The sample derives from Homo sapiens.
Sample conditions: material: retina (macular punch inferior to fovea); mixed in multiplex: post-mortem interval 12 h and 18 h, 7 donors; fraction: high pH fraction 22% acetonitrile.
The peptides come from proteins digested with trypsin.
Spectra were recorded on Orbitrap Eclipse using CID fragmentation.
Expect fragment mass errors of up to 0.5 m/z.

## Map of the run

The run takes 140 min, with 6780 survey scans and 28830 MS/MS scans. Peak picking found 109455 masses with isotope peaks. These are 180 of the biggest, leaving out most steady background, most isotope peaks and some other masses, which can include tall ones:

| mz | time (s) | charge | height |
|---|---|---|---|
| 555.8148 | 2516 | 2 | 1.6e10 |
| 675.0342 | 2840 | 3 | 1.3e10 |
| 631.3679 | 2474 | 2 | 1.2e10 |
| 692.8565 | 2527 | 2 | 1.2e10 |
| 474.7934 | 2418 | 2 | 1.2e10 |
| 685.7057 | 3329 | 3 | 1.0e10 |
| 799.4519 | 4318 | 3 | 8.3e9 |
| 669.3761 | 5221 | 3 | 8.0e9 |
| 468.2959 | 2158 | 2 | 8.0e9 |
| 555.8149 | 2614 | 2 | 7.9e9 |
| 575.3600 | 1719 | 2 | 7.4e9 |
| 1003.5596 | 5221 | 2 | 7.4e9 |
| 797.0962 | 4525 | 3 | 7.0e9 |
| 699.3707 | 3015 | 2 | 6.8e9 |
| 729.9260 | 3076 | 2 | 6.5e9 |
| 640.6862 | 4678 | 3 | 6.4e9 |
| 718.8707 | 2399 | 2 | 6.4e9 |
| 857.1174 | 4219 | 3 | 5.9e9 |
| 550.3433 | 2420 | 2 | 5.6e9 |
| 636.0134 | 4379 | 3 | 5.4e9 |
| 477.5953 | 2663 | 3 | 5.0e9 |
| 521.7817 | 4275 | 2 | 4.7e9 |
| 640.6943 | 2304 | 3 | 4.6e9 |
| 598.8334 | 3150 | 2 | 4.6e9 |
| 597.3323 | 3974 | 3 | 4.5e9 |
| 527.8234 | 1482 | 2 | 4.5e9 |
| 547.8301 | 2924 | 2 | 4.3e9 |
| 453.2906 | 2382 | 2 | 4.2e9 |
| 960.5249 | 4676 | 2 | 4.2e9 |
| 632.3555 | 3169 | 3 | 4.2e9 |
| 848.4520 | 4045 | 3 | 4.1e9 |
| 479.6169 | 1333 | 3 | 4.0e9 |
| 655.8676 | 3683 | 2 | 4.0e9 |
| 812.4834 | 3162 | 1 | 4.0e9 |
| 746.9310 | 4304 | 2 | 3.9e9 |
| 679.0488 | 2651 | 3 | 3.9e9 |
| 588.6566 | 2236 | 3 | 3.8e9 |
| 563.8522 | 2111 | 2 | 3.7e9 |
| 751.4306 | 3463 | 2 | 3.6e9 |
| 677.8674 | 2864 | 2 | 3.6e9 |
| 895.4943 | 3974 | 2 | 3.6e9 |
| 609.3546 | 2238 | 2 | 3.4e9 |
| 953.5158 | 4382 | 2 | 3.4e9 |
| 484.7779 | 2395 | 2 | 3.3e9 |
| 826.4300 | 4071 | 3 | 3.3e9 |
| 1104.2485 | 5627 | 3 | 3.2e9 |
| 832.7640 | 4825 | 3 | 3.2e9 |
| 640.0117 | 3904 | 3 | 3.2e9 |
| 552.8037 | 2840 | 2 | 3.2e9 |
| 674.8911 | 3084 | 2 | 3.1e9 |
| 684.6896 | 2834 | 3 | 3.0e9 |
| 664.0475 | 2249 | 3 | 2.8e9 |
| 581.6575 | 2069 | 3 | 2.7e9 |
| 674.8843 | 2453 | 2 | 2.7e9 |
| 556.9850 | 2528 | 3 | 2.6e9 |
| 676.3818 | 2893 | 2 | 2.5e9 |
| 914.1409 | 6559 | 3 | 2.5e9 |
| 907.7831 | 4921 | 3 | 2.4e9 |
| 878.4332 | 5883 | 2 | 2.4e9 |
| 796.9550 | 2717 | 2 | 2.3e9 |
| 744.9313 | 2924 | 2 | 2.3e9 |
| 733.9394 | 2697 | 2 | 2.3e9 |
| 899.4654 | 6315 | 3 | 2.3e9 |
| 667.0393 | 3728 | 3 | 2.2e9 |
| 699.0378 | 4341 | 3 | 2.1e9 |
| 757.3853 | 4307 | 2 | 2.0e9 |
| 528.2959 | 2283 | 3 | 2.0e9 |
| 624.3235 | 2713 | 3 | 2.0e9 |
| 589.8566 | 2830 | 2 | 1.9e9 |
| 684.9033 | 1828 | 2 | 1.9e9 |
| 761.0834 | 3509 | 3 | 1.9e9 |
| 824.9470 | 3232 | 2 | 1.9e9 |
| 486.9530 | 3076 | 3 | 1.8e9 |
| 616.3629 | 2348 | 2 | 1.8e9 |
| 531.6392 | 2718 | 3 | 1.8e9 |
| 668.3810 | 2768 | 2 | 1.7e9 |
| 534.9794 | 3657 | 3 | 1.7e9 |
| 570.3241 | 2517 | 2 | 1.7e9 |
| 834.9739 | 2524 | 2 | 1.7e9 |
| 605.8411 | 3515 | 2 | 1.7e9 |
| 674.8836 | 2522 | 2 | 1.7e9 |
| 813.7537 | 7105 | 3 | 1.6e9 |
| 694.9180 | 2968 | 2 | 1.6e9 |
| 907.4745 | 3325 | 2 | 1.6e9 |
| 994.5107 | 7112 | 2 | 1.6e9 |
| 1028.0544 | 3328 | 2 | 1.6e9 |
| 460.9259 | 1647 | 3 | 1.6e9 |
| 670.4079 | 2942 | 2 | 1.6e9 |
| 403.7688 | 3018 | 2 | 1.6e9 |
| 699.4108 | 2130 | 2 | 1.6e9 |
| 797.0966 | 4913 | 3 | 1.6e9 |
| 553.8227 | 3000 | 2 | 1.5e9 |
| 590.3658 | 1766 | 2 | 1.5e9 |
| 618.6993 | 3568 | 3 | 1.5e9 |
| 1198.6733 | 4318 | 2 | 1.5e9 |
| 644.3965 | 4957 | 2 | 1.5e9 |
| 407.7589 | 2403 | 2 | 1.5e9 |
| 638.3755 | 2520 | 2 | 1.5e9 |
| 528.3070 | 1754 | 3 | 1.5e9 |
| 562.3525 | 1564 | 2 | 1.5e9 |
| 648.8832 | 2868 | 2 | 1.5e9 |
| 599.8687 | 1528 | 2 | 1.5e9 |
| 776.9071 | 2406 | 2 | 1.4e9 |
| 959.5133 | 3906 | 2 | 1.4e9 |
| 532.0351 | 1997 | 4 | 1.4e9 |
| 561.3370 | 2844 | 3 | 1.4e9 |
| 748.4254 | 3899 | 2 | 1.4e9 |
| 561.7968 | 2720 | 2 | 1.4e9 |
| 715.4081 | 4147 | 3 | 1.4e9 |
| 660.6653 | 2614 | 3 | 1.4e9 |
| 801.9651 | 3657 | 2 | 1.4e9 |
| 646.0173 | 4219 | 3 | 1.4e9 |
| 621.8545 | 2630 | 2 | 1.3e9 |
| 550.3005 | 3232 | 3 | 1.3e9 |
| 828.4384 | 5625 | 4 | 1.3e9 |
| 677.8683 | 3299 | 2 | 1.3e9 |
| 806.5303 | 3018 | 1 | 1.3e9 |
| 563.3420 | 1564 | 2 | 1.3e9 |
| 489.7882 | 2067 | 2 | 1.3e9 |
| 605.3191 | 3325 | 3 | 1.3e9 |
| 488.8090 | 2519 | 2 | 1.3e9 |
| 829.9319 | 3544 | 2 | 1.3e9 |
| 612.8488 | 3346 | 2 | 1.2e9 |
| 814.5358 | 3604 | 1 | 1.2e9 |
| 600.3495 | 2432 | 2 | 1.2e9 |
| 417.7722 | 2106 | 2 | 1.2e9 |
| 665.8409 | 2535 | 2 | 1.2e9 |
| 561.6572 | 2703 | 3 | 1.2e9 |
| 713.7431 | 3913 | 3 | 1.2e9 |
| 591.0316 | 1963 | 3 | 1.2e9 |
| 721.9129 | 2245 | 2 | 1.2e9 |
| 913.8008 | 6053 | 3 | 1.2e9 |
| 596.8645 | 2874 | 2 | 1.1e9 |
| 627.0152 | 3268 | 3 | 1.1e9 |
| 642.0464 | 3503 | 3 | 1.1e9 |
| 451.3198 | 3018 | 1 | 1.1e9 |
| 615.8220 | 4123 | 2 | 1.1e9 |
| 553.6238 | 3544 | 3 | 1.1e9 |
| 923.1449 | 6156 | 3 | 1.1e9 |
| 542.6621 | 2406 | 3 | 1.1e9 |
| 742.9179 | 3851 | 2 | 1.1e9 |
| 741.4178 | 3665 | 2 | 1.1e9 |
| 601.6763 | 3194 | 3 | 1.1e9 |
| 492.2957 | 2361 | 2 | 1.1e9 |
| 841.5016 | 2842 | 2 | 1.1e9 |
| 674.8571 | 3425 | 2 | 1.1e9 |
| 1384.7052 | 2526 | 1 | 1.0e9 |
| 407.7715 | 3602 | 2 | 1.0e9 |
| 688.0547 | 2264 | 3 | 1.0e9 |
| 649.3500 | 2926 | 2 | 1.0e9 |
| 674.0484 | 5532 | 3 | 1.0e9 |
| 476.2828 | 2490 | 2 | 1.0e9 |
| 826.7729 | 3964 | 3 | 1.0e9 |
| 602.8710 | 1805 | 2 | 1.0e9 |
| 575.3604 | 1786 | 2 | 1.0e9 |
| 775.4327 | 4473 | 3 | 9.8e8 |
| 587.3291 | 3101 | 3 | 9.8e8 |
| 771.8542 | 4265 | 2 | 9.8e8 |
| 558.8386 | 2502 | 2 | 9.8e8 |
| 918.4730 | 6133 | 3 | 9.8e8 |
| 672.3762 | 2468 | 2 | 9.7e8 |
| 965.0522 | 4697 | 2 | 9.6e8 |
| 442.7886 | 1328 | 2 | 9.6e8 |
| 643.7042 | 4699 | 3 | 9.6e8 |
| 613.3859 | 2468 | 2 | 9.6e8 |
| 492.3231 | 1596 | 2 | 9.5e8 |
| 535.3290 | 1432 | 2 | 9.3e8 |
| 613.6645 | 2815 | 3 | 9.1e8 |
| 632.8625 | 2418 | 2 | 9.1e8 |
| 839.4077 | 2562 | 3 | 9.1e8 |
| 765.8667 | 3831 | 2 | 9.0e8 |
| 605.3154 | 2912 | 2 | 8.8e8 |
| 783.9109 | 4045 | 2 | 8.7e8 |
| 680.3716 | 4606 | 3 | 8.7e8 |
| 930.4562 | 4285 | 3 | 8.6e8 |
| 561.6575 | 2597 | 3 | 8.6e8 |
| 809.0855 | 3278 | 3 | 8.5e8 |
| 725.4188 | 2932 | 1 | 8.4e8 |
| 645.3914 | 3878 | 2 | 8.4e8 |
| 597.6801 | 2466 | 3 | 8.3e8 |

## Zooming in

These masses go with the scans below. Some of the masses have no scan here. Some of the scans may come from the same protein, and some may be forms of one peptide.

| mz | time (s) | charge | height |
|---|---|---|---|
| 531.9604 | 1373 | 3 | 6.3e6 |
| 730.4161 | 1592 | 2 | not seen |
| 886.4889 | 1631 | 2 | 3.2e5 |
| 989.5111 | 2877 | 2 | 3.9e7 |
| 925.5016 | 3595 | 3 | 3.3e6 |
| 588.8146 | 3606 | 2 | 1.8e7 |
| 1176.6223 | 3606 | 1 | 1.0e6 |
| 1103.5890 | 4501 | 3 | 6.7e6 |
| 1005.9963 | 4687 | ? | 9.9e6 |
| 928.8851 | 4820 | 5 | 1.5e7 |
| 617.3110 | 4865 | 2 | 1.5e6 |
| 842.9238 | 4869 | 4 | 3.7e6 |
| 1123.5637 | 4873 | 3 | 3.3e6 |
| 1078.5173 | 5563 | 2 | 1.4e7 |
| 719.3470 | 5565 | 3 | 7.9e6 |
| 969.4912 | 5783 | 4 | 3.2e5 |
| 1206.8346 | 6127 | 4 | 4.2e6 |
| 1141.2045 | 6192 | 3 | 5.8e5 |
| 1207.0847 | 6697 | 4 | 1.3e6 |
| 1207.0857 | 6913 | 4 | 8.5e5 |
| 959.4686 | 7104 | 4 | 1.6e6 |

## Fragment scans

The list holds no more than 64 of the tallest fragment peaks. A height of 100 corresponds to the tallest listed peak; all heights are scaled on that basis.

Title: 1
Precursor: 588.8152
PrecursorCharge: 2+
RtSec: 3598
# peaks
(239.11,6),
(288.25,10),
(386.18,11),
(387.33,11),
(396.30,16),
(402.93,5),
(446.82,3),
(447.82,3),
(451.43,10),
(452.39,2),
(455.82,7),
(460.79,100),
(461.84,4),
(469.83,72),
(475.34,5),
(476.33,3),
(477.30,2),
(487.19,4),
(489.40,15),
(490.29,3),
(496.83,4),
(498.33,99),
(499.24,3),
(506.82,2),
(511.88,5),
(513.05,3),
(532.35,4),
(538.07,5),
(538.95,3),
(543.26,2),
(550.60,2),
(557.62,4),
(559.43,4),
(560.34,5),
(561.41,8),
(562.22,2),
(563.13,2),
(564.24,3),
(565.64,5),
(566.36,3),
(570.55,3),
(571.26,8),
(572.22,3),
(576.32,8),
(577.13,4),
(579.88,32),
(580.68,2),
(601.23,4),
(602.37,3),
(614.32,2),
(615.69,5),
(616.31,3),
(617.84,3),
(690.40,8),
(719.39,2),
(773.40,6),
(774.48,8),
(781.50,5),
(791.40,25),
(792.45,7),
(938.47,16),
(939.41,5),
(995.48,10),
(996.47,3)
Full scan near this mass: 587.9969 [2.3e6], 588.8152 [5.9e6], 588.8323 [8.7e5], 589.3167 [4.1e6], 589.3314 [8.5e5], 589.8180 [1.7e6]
Putative peptide: (tmtpro)-ATVNTFGY - 99%
Protein: Splicing factor 3B subunit 1 (SF3B1, O75533)
Peak identities: 579.88 parent-H2O++; 791.40 b5; 938.47 b6; 386.18 y3; 995.48 b7; 576.32 b3; 690.40 b4; 774.48 b5-NH3; 792.45 b5 isotope; 773.40 b5-H2O; 239.11 y2; 939.41 b6 isotope; 487.19 y4; 601.23 y5; 577.13 b3 isotope; 996.47 b7 isotope; 477.30 b2

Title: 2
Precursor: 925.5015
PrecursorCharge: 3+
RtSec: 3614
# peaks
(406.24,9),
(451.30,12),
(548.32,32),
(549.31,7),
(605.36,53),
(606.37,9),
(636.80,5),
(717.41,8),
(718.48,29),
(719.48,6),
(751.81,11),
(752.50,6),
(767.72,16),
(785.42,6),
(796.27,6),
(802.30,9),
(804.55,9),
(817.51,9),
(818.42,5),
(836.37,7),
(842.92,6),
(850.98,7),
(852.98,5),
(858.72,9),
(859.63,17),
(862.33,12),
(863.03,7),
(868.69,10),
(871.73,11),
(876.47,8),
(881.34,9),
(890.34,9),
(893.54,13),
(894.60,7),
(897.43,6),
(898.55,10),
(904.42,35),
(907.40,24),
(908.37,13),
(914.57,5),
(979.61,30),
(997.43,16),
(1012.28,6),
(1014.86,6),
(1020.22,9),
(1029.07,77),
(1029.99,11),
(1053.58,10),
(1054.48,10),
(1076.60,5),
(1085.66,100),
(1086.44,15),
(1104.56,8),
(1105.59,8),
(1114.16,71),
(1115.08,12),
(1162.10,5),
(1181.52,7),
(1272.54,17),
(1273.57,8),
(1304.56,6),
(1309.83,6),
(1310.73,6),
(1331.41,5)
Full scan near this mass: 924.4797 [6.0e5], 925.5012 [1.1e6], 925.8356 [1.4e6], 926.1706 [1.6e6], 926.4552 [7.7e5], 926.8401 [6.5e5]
Putative peptide: (tmtpro)-VHVSEEGTEPEAM(ox)LQVLGPK(tmtpro) - 90%
Protein: Gelsolin (GSN, P06396)
Peak identities: 1085.66 b17++; 1029.07 b16++; 1114.16 b18++; 605.36 y3; 548.32 y2; 979.61 b15++; 718.48 y4; 1272.54 b9; 451.30 y1; 751.81 y11++; 817.51 y5; 858.72 b13++ or y13-NH3++; 606.37 y3 isotope; 1020.22 b16-H2O++; 1273.57 b9 isotope; 549.31 y2 isotope; 719.48 y4 isotope; 1076.60 b17-H2O++; 818.42 y5 isotope; 636.80 b9++

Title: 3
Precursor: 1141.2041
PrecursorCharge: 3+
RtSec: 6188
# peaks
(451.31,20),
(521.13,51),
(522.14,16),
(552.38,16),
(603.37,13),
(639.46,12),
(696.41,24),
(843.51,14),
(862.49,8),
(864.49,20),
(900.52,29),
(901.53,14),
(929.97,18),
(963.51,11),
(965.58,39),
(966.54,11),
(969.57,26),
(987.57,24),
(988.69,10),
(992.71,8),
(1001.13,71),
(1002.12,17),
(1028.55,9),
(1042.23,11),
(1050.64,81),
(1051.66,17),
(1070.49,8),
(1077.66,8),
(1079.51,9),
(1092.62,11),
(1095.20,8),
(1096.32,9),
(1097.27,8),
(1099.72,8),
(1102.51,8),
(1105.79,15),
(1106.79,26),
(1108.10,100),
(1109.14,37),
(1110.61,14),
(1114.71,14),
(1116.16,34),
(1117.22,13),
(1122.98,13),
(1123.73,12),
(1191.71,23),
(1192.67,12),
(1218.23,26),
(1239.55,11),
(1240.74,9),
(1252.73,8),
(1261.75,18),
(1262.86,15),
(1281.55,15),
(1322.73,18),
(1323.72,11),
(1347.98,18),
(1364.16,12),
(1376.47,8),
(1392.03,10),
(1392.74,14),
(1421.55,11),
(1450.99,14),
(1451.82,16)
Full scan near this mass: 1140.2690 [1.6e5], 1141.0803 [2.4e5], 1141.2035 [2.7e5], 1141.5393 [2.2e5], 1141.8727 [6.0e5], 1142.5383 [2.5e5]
Putative peptide: (tmtpro)-AEEDLTFEEDDEMAAVMGFSGFGSTK(tmtpro) - 99%
Protein: Zinc finger matrin-type protein 2 (ZMAT2, Q96NC0)
Peak identities: 1050.64 b16++; 1001.13 b15++; 965.58 b14++; 1116.16 b17++; 900.52 y6; 969.57 y7-H2O; 1218.23 b19++; 987.57 y7; 696.41 y4; 1191.71 y9; 451.31 y1; 1322.73 y10; 1261.75 b20++; 929.97 b13++; 552.38 y2; 1110.61 b7; 901.53 y6 isotope; 843.51 y5; 639.46 y3; 1192.67 y9 isotope; 1323.72 y10 isotope; 1239.55 b8; 963.51 b6; 1392.03 b23++; 988.69 y7 isotope; 1240.74 b8 isotope; 862.49 b5; 1252.73 b20-H2O++

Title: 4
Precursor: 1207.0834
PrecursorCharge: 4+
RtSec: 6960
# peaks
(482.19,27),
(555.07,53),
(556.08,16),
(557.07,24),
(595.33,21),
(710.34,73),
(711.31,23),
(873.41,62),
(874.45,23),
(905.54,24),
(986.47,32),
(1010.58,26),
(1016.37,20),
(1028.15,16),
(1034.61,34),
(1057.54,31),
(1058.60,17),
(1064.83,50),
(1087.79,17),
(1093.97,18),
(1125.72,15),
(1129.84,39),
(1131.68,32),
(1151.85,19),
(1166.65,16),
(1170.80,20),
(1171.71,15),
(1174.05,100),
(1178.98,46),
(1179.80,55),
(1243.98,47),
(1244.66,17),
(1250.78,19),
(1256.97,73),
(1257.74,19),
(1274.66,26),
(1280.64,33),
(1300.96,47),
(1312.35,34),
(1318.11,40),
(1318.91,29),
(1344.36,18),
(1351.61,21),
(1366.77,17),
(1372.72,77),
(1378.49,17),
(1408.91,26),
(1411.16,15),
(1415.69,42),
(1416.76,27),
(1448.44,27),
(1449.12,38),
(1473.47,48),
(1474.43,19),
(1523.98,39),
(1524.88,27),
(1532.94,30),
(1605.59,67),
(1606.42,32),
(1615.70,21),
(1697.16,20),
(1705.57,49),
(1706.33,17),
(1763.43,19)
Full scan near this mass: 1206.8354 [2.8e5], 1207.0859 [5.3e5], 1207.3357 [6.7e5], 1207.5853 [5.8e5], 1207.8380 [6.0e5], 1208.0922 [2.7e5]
Putative peptide: (tmtpro)-VSDTVVEPYN(deam)ATLSVHQLVENTDETYSIDNEALYDIC(cam)FR - 25% / (tmtpro)-VSDTVVEPYNATLSVHQLVENTDETYSIDNEALYDIC(cam)FR with an M+1 precursor - 25% / (tmtpro)-VSDTVVEPYNATLSVHQLVEN(deam)TDETYSIDNEALYDIC(cam)FR - 25% / (tmtpro)-VSDTVVEPYNATLSVHQ(deam)LVENTDETYSIDNEALYDIC(cam)FR - 5%
Protein: Tubulin beta-2A chain (TUBB2A, Q13885)
Peak identities (first sequence): 710.34 y5; 1605.59 b26++; 873.41 y6; 1179.80 b19++; 1473.47 y24++; 1300.96 b21++; 1243.98 b20++; 1415.69 y11; 1034.61 b7; 986.47 y7; 1131.68 b8; 1057.54 y8; 482.19 y3; 1416.76 y11 isotope; 905.54 b6; 711.31 y5 isotope; 874.45 y6 isotope; 595.33 y4; 1351.61 b22++; 1615.70 y13; 1170.80 b19-H2O++; 1763.43 b29++; 1058.60 y8 isotope

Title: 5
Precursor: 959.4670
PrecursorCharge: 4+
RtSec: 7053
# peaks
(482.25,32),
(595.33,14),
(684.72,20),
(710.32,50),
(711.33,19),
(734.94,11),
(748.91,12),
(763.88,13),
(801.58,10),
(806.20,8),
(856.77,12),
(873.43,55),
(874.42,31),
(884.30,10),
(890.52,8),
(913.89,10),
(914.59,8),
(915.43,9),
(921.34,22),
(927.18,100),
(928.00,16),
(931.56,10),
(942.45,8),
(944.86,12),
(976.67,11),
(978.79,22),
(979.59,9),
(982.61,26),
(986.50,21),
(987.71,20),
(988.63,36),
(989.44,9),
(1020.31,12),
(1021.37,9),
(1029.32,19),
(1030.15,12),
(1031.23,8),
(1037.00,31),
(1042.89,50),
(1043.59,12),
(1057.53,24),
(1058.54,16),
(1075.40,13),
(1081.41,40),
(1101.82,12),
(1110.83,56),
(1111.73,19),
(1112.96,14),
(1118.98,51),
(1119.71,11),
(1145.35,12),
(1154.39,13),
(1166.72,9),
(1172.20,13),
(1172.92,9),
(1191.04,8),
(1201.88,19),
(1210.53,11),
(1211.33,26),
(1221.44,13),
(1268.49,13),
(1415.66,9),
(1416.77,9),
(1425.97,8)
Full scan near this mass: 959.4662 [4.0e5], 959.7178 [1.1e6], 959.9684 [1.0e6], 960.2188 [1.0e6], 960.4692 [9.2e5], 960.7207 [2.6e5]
Putative peptide: (tmtpro)-NATLSVHQLVENTDETYSIDNEALYDIC(cam)FR - 99%
Protein: Tubulin beta-2A chain (TUBB2A, Q13885)
Peak identities: 1110.83 b17++; 873.43 y6; 710.32 y5; 482.25 y3; 874.42 y6 isotope; 1057.53 y8; 978.79 b15++; 986.50 y7; 711.33 y5 isotope; 1029.32 b16++; 1058.54 y8 isotope; 595.33 y4; 1268.49 b20++; 1154.39 b18++; 1101.82 b17-H2O++; 748.91 b11++; 856.77 b13++; 1415.66 y11; 890.52 b6; 806.20 b12++

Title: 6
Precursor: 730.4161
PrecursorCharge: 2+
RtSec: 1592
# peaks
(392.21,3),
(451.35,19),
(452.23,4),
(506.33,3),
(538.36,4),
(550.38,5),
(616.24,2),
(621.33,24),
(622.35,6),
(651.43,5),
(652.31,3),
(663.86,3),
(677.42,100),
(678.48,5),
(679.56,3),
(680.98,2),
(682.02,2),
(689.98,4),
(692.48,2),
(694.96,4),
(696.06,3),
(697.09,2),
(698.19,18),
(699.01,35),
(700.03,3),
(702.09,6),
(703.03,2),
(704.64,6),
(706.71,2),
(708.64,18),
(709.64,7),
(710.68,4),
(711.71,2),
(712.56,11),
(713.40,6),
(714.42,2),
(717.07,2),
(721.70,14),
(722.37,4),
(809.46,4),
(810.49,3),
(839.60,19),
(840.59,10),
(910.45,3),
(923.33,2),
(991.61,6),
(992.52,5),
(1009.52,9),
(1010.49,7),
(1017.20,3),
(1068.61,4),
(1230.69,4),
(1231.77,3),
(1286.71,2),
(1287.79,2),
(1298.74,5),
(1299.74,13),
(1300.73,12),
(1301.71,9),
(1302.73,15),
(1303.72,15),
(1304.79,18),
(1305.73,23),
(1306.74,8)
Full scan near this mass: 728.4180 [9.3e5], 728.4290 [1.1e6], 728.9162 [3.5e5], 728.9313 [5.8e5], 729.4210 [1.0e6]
Putative peptide: (tmtpro)-SNDSTTVK(tmtpro) - 99%
Protein: Dedicator of cytokinesis protein 10 (DOCK10, Q96BY6)
Peak identities: 621.33 b3; 839.60 y5; 451.35 y1; 721.70 parent-H2O++; 840.59 y5 isotope; 1009.52 b7; 1010.49 b7 isotope; 622.35 b3 isotope; 991.61 b7-H2O; 550.38 y2; 651.43 y3; 1068.61 y7; 452.23 y1 isotope; 809.46 b5; 910.45 b6; 392.21 b1; 506.33 b2

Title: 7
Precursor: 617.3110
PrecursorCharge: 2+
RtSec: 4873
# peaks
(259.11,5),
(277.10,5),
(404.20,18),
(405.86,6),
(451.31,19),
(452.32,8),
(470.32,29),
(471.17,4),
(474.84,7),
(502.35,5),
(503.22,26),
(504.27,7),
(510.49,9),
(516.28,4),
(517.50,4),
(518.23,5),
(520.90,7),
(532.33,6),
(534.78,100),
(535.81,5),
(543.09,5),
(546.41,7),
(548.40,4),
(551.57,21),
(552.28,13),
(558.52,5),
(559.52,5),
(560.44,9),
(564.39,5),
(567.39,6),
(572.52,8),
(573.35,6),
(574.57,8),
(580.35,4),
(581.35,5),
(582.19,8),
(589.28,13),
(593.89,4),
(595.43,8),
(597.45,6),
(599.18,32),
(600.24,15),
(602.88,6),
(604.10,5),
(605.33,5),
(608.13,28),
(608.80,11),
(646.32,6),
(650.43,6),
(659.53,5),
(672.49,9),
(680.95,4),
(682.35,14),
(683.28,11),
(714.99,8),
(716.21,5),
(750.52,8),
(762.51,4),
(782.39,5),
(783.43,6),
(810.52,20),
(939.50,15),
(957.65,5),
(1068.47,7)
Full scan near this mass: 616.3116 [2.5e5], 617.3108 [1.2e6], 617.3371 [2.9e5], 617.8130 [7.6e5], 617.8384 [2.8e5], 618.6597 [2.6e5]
Putative peptide: (tmtpro)-FVMQEEF - 99%
Protein: Protein disulfide-isomerase A3 (PDIA3, P30101)
Peak identities: 551.57 b2; 810.52 b4; 939.50 b5; 682.35 b3; 552.28 y4; 683.28 y5; 452.32 b1; 1068.47 b6; 277.10 y2-H2O; 782.39 y6

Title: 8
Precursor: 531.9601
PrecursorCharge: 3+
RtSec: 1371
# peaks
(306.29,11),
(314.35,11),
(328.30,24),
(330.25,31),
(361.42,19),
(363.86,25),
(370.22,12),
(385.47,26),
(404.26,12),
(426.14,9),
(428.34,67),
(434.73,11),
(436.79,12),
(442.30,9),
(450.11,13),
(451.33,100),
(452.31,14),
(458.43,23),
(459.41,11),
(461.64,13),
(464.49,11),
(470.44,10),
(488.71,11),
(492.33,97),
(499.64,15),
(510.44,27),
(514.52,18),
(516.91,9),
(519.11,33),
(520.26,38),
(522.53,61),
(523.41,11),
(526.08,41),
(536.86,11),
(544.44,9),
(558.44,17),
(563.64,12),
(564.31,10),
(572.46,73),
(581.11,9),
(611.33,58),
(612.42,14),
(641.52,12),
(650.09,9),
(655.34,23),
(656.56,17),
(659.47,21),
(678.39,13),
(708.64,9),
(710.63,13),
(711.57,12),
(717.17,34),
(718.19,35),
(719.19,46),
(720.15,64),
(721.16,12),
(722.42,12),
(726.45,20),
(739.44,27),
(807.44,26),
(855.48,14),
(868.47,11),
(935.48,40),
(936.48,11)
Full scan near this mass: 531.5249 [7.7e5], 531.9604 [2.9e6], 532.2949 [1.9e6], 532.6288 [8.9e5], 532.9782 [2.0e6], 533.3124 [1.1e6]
Putative peptide: (tmtpro)-HGGVAEQC(cam)K(tmtpro) - 99%
Protein: Dedicator of cytokinesis protein 10 (DOCK10, Q96BY6)
Peak identities: 451.33 y1; 492.33 b7++; 572.46 b8++; 428.34 b6++; 611.33 y2; 526.08 parent-H2O+++; 520.26 y6++; 739.44 y3; 363.86 b5++; 328.30 b4++; 655.34 b4; 726.45 b5; 452.31 y1 isotope; 612.42 y2 isotope; 855.48 b6; 722.42 y3-NH3; 306.29 y2++; 434.73 y4++; 868.47 y4; 470.44 y5++; 442.30 b1

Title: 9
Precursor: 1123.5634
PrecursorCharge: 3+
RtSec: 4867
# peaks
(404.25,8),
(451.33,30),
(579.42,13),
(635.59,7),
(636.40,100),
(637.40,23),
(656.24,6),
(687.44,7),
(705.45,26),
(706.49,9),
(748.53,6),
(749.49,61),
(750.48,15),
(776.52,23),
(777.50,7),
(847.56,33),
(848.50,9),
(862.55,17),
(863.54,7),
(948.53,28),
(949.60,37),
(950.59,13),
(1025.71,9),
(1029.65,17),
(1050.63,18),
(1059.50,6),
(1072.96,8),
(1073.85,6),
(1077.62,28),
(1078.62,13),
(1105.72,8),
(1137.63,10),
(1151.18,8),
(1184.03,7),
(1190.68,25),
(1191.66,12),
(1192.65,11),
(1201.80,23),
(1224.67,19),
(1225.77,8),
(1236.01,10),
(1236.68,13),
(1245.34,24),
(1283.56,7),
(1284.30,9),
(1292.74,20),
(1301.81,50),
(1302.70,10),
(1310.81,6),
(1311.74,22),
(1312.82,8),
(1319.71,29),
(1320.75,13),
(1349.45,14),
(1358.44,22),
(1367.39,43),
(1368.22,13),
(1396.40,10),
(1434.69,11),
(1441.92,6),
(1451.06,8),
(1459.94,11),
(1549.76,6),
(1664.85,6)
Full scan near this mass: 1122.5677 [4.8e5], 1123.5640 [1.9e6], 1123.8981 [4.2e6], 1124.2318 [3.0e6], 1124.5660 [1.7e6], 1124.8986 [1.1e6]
Putative peptide: (tmtpro)-VTSIAATELEDDDDDYSSSTSLLGQK(tmtpro) - 99%
Protein: Splicing factor 3B subunit 1 (SF3B1, O75533)
Peak identities: 636.40 y3; 749.49 y4; 1301.81 b22-H2O++ or b10-H2O; 1367.39 b23++; 949.60 y6; 847.56 b6; 451.33 y1; 1319.71 b10; 1077.62 b8; 948.53 b7; 705.45 b4; 1190.68 b9; 1245.34 b21-H2O++; 637.40 y3 isotope; 776.52 b5; 1311.74 y10; 1224.67 y9; 1050.63 y7; 862.55 y5; 1029.65 b16++; 750.48 y4 isotope; 1078.62 b8 isotope; 1320.75 b10 isotope; 950.59 y6 isotope; 579.42 y2; 1191.66 b9 isotope; 1434.69 b11; 1459.94 b25++; 1137.63 y8; 1025.71 y16++; 848.50 b6 isotope; 706.49 b4 isotope; 404.25 b1; 1151.18 b19-H2O++; 1312.82 y10 isotope; 1225.77 y9 isotope; 1072.96 b17++; 863.54 y5 isotope; 777.50 b5 isotope; 687.44 b4-H2O; 748.53 a5; 1310.81 b22++; 1059.50 b8-H2O; 1664.85 b13; 1549.76 b12; 656.24 y10++

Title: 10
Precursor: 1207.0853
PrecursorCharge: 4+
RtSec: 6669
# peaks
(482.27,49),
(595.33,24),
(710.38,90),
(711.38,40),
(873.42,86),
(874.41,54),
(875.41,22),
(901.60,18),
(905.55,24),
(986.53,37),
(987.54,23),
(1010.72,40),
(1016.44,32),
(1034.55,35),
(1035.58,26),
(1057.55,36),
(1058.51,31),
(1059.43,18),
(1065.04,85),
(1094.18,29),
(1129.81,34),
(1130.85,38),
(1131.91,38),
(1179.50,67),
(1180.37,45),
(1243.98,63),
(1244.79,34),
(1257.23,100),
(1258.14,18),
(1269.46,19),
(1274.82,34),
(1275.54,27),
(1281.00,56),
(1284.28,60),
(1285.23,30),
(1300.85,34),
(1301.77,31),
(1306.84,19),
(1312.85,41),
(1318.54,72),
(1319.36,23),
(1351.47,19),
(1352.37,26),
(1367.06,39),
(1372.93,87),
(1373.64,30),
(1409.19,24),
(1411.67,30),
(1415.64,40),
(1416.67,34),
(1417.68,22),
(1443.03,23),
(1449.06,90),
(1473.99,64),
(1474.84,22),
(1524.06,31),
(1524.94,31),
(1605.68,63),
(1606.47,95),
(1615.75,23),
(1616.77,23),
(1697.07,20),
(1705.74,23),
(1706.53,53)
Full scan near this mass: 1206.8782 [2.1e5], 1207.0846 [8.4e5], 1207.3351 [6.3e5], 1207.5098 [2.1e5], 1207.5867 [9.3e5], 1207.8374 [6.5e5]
Putative peptide: (tmtpro)-VSDTVVEPYNATLSVHQLVENTDETYSIDNEALYDIC(cam)FR with an M+1 precursor - 60% / (tmtpro)-VSDTVVEPYN(deam)ATLSVHQLVENTDETYSIDNEALYDIC(cam)FR - 25%
Protein: Tubulin beta-2A chain (TUBB2A, Q13885)
Peak identities (first sequence): 710.38 y5; 873.42 y6; 1179.50 b19++; 1243.98 b20++; 1605.68 b26++; 1284.28 y21++; 874.41 y6 isotope; 482.27 y3; 1415.64 y11; 711.38 y5 isotope; 986.53 y7; 1057.55 y8; 1034.55 b7; 1300.85 b21++; 1129.81 b18++; 1416.67 y11 isotope; 1524.06 b25++; 1373.64 y35+++; 1035.58 b7 isotope; 1409.19 b23++; 595.33 y4; 905.55 b6; 1705.74 b28++; 987.54 y7 isotope; 1615.75 y13; 1616.77 y13 isotope; 1351.47 b22++

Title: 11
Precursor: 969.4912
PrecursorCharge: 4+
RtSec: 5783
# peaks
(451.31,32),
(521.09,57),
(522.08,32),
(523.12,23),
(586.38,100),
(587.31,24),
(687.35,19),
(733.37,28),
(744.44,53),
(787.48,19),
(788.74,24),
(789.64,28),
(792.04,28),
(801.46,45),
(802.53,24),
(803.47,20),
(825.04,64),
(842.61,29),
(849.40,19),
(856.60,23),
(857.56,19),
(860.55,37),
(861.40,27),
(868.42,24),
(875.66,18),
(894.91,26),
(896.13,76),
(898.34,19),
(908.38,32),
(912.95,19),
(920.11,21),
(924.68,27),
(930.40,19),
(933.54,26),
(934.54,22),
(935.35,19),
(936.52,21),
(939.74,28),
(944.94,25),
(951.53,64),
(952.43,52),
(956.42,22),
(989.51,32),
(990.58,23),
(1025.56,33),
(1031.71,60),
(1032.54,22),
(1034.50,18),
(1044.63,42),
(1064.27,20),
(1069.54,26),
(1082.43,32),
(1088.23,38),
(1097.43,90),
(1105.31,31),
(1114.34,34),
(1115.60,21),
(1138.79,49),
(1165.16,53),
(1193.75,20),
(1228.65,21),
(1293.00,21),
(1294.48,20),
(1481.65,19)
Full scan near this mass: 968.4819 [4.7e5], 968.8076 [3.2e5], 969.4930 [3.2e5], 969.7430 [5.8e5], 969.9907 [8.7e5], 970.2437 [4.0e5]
Putative peptide: (tmtpro)-NWQGAQSTQDEVAASAILTAQLDEELGGTPVQSR - 90%
Protein: Gelsolin (GSN, P06396)
Peak identities: 586.38 y5; 1031.71 b17++; 744.44 y7; 1165.16 b20-H2O++; 1138.79 b19++; 801.46 y8; 1088.23 b18++; 1114.34 y22++; 989.51 b6; 733.37 b3; 1069.54 y21-H2O++; 587.31 y5 isotope; 802.53 y8 isotope; 990.58 b6 isotope; 687.35 y6

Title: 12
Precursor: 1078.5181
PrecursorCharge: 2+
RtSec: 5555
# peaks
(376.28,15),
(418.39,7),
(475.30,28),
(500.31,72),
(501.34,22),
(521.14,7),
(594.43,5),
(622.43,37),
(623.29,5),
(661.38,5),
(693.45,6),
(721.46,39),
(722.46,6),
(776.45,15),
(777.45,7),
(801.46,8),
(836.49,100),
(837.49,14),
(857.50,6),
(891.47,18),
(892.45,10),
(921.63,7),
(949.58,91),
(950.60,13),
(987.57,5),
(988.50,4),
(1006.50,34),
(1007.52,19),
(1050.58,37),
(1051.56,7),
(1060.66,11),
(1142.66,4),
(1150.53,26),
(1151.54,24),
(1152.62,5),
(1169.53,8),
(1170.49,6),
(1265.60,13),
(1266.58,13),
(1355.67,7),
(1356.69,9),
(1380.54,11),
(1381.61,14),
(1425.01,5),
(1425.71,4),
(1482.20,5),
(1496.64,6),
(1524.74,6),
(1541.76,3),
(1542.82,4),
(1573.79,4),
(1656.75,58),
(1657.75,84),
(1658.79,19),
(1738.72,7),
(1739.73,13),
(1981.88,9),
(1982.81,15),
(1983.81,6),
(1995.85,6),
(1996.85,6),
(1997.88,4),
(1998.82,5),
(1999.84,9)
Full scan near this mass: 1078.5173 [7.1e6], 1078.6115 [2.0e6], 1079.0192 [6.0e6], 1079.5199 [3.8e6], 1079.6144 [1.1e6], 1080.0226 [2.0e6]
Putative peptide: (tmtpro)-LGWDDDYWSVDPLDR - 99%
Protein: Gelsolin (GSN, P06396)
Peak identities: 500.31 y4; 1656.75 b11; 1006.50 b6; 475.30 b2; 1150.53 y9; 501.34 y4 isotope; 1007.52 b6 isotope; 891.47 b5; 776.45 b4; 1265.60 y10; 1266.58 y10 isotope; 1380.54 y11; 892.45 b5 isotope; 1981.88 b14; 1169.53 b7; 801.46 y7; 1355.67 b8; 1738.72 y14; 777.45 b4 isotope; 418.39 b1; 1524.74 b10-NH3; 1170.49 b7 isotope; 661.38 b3; 987.57 y8; 1542.82 b10 isotope; 1541.76 b10

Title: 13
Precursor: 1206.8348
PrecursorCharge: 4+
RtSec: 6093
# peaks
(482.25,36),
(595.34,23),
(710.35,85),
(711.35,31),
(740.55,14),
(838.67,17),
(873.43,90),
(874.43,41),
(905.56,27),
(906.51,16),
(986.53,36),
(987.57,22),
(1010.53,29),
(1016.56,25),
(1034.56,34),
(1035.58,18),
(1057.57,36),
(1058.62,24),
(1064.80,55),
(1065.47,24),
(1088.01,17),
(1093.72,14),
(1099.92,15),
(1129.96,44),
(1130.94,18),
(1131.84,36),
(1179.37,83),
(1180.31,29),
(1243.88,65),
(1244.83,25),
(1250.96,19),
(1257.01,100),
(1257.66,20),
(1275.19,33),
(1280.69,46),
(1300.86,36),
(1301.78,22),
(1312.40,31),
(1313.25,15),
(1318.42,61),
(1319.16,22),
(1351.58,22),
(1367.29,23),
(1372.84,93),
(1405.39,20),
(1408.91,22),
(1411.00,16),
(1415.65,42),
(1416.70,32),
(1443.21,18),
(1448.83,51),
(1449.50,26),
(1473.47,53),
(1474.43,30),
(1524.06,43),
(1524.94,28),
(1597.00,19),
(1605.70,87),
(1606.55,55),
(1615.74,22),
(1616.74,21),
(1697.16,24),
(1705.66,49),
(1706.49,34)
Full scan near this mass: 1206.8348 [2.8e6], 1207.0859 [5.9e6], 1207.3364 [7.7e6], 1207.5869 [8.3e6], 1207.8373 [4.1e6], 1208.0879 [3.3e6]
Against scan 5, the neutral mass is about 989.47 Da heavier. Shared peaks include that scan's y3, y4, y5, y6, y7, y8 and y11. Shifted by that mass, divided by the ion's charge: scan 5's b11++ to 1243.88 (b20++ here), b12++ to 1300.86 (b21++ here), b13++ to 1351.58 (b22++ here), b16++ to 1524.06 (b25++ here), b17++ to 1605.70 (b26++ here).
Putative peptide: (tmtpro)-VSDTVVEPYNATLSVHQLVENTDETYSIDNEALYDIC(cam)FR - 99%
Protein: Tubulin beta-2A chain (TUBB2A, Q13885)
Peak identities: 873.43 y6; 1605.70 b26++; 710.35 y5; 1179.37 b19++; 1243.88 b20++; 1473.47 b24++ or y24++; 1705.66 b28++; 1129.96 b18++; 1524.06 b25++; 1415.65 y11; 874.43 y6 isotope; 482.25 y3; 1300.86 b21++; 1057.57 y8; 986.53 y7; 1034.56 b7; 1416.70 y11 isotope; 711.35 y5 isotope; 905.56 b6; 1016.56 b7-H2O; 1058.62 y8 isotope; 595.34 y4; 1615.74 y13; 1408.91 b23++; 1351.58 b22++; 987.57 y7 isotope; 1616.74 y13 isotope; 1035.58 b7 isotope; 906.51 b6 isotope; 740.55 b11++

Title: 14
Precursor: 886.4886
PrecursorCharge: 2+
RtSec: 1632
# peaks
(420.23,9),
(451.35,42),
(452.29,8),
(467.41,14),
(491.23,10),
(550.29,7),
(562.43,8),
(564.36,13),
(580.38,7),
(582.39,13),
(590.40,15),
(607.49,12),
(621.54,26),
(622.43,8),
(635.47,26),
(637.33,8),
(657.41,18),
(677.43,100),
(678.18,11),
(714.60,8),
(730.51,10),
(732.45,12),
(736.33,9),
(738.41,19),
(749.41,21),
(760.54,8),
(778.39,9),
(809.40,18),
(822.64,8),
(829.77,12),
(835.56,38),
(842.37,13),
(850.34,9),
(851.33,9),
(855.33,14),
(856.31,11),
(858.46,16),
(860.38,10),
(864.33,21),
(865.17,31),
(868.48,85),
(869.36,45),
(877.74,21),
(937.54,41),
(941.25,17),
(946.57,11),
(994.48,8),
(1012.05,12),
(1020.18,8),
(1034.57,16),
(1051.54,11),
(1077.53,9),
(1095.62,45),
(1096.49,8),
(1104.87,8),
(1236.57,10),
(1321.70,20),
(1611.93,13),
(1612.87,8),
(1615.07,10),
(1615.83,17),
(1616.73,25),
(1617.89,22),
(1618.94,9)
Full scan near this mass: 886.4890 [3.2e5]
Putative peptide: (tmtpro)-SSSATAQGTPEK(tmtpro) - 99%
Protein: Protein FAM210A (FAM210A, Q96ND0)
Peak identities: 677.43 y3; 1095.62 b9; 451.35 y1 or a2; 937.54 b7; 835.56 y5; 877.74 parent-H2O++; 1321.70 b11; 738.41 b5; 809.40 b6; 1034.57 y7; 946.57 y6-NH3; 778.39 y4; 1077.53 b9-H2O; 637.33 b4; 760.54 y4-H2O; 562.43 y2-H2O; 994.48 b8; 1096.49 b9 isotope; 580.38 y2

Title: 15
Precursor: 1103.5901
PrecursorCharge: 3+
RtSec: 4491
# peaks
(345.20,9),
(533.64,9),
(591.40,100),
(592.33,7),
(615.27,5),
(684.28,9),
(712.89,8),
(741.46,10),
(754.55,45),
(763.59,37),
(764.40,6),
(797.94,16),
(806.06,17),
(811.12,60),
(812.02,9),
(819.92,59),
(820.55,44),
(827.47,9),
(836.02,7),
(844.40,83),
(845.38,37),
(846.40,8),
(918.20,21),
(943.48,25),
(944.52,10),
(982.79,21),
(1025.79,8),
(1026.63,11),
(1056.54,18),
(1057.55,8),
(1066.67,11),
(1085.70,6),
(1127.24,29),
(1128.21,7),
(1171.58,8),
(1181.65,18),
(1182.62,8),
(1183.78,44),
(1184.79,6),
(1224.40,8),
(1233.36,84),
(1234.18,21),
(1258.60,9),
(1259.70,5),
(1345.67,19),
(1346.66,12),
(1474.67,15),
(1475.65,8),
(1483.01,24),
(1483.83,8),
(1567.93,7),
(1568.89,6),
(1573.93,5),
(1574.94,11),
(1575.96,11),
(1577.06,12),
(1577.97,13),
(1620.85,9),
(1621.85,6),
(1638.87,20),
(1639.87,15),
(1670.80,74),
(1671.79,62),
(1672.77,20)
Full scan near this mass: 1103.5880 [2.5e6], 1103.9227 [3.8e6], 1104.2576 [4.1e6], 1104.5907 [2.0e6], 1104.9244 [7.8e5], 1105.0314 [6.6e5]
Putative peptide: (tmtpro)-TK(tmtpro)VEN(deam)GEGTIPVESSDIVPTWDGIR - 98%
Protein: Double-stranded RNA-specific adenosine deaminase (ADAR, P55265)
Peak identities: 591.40 b5++; 1233.36 b18++; 844.40 y7; 1670.80 y15; 1671.79 y15 isotope; 819.92 b10++; 1183.78 b17++; 845.38 y7 isotope; 763.59 b9++; 1127.24 b16++; 943.48 y8; 1483.01 b22++; 982.79 b13++; 918.20 b12++; 1638.87 b10; 1345.67 y12; 1181.65 b5; 1056.54 y9; 1639.87 b10 isotope; 1474.67 y13; 1346.66 y12 isotope; 1066.67 b4; 944.52 y8 isotope; 1620.85 b10-H2O; 345.20 y3; 1258.60 y11; 684.28 b7++; 712.89 b8++; 1057.55 y9 isotope; 1475.65 y13 isotope; 1171.58 y10; 1182.62 b5 isotope; 836.02 y15++; 1567.93 b24++; 1573.93 y14; 1259.70 y11 isotope

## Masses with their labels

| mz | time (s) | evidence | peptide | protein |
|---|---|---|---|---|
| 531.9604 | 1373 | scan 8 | (tmtpro)-HGGVAEQC(cam)K(tmtpro) | DOCK10 |
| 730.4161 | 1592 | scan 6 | (tmtpro)-SNDSTTVK(tmtpro) | DOCK10 |
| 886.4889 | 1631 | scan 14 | (tmtpro)-SSSATAQGTPEK(tmtpro) | FAM210A |
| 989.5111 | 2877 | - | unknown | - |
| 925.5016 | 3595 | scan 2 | (tmtpro)-VHVSEEGTEPEAM(ox)LQVLGPK(tmtpro) | GSN |
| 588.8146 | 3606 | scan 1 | (tmtpro)-ATVNTFGY | SF3B1 |
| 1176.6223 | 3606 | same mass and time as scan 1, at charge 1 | (tmtpro)-ATVNTFGY | SF3B1 |
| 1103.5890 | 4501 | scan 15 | (tmtpro)-TK(tmtpro)VEN(deam)GEGTIPVESSDIVPTWDGIR | ADAR |
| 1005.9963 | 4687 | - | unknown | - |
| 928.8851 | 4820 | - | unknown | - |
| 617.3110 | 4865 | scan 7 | (tmtpro)-FVMQEEF | PDIA3 |
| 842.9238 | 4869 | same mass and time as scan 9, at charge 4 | (tmtpro)-VTSIAATELEDDDDDYSSSTSLLGQK(tmtpro) | SF3B1 |
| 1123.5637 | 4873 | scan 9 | (tmtpro)-VTSIAATELEDDDDDYSSSTSLLGQK(tmtpro) | SF3B1 |
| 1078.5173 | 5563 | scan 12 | (tmtpro)-LGWDDDYWSVDPLDR | GSN |
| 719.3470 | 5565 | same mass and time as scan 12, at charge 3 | (tmtpro)-LGWDDDYWSVDPLDR | GSN |
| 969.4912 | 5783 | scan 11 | (tmtpro)-NWQGAQSTQDEVAASAILTAQLDEELGGTPVQSR | GSN |
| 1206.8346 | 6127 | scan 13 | (tmtpro)-VSDTVVEPYNATLSVHQLVENTDETYSIDNEALYDIC(cam)FR | TUBB2A |
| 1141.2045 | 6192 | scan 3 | (tmtpro)-AEEDLTFEEDDEMAAVMGFSGFGSTK(tmtpro) | ZMAT2 |
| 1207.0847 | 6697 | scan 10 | (tmtpro)-VSDTVVEPYNATLSVHQLVENTDETYSIDNEALYDIC(cam)FR with an M+1 precursor (modification uncertain) | TUBB2A |
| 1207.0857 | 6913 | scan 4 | (tmtpro)-VSDTVVEPYN(deam)ATLSVHQLVENTDETYSIDNEALYDIC(cam)FR (modification uncertain) | TUBB2A |
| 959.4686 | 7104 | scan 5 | (tmtpro)-NATLSVHQLVENTDETYSIDNEALYDIC(cam)FR | TUBB2A |

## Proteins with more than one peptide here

- Scans 1 and 9: 2 peptides of Splicing factor 3B subunit 1 (SF3B1, O75533). These scans cover residues 55-80 and 1076-1083 of its 1304 residues.
- Scans 2, 11 and 12: 3 peptides of Gelsolin (GSN, P06396). These scans cover residues 258-277, 492-525 and 761-775 of its 782 residues.
- Scans 4, 5, 10 and 13: 2 peptides of Tubulin beta-2A chain (TUBB2A, Q13885). These scans cover residues 175-213 of its 445 residues.
- Scans 6 and 8: 2 peptides of Dedicator of cytokinesis protein 10 (DOCK10, Q96BY6). These scans cover residues 977-984 and 1990-1998 of its 2186 residues.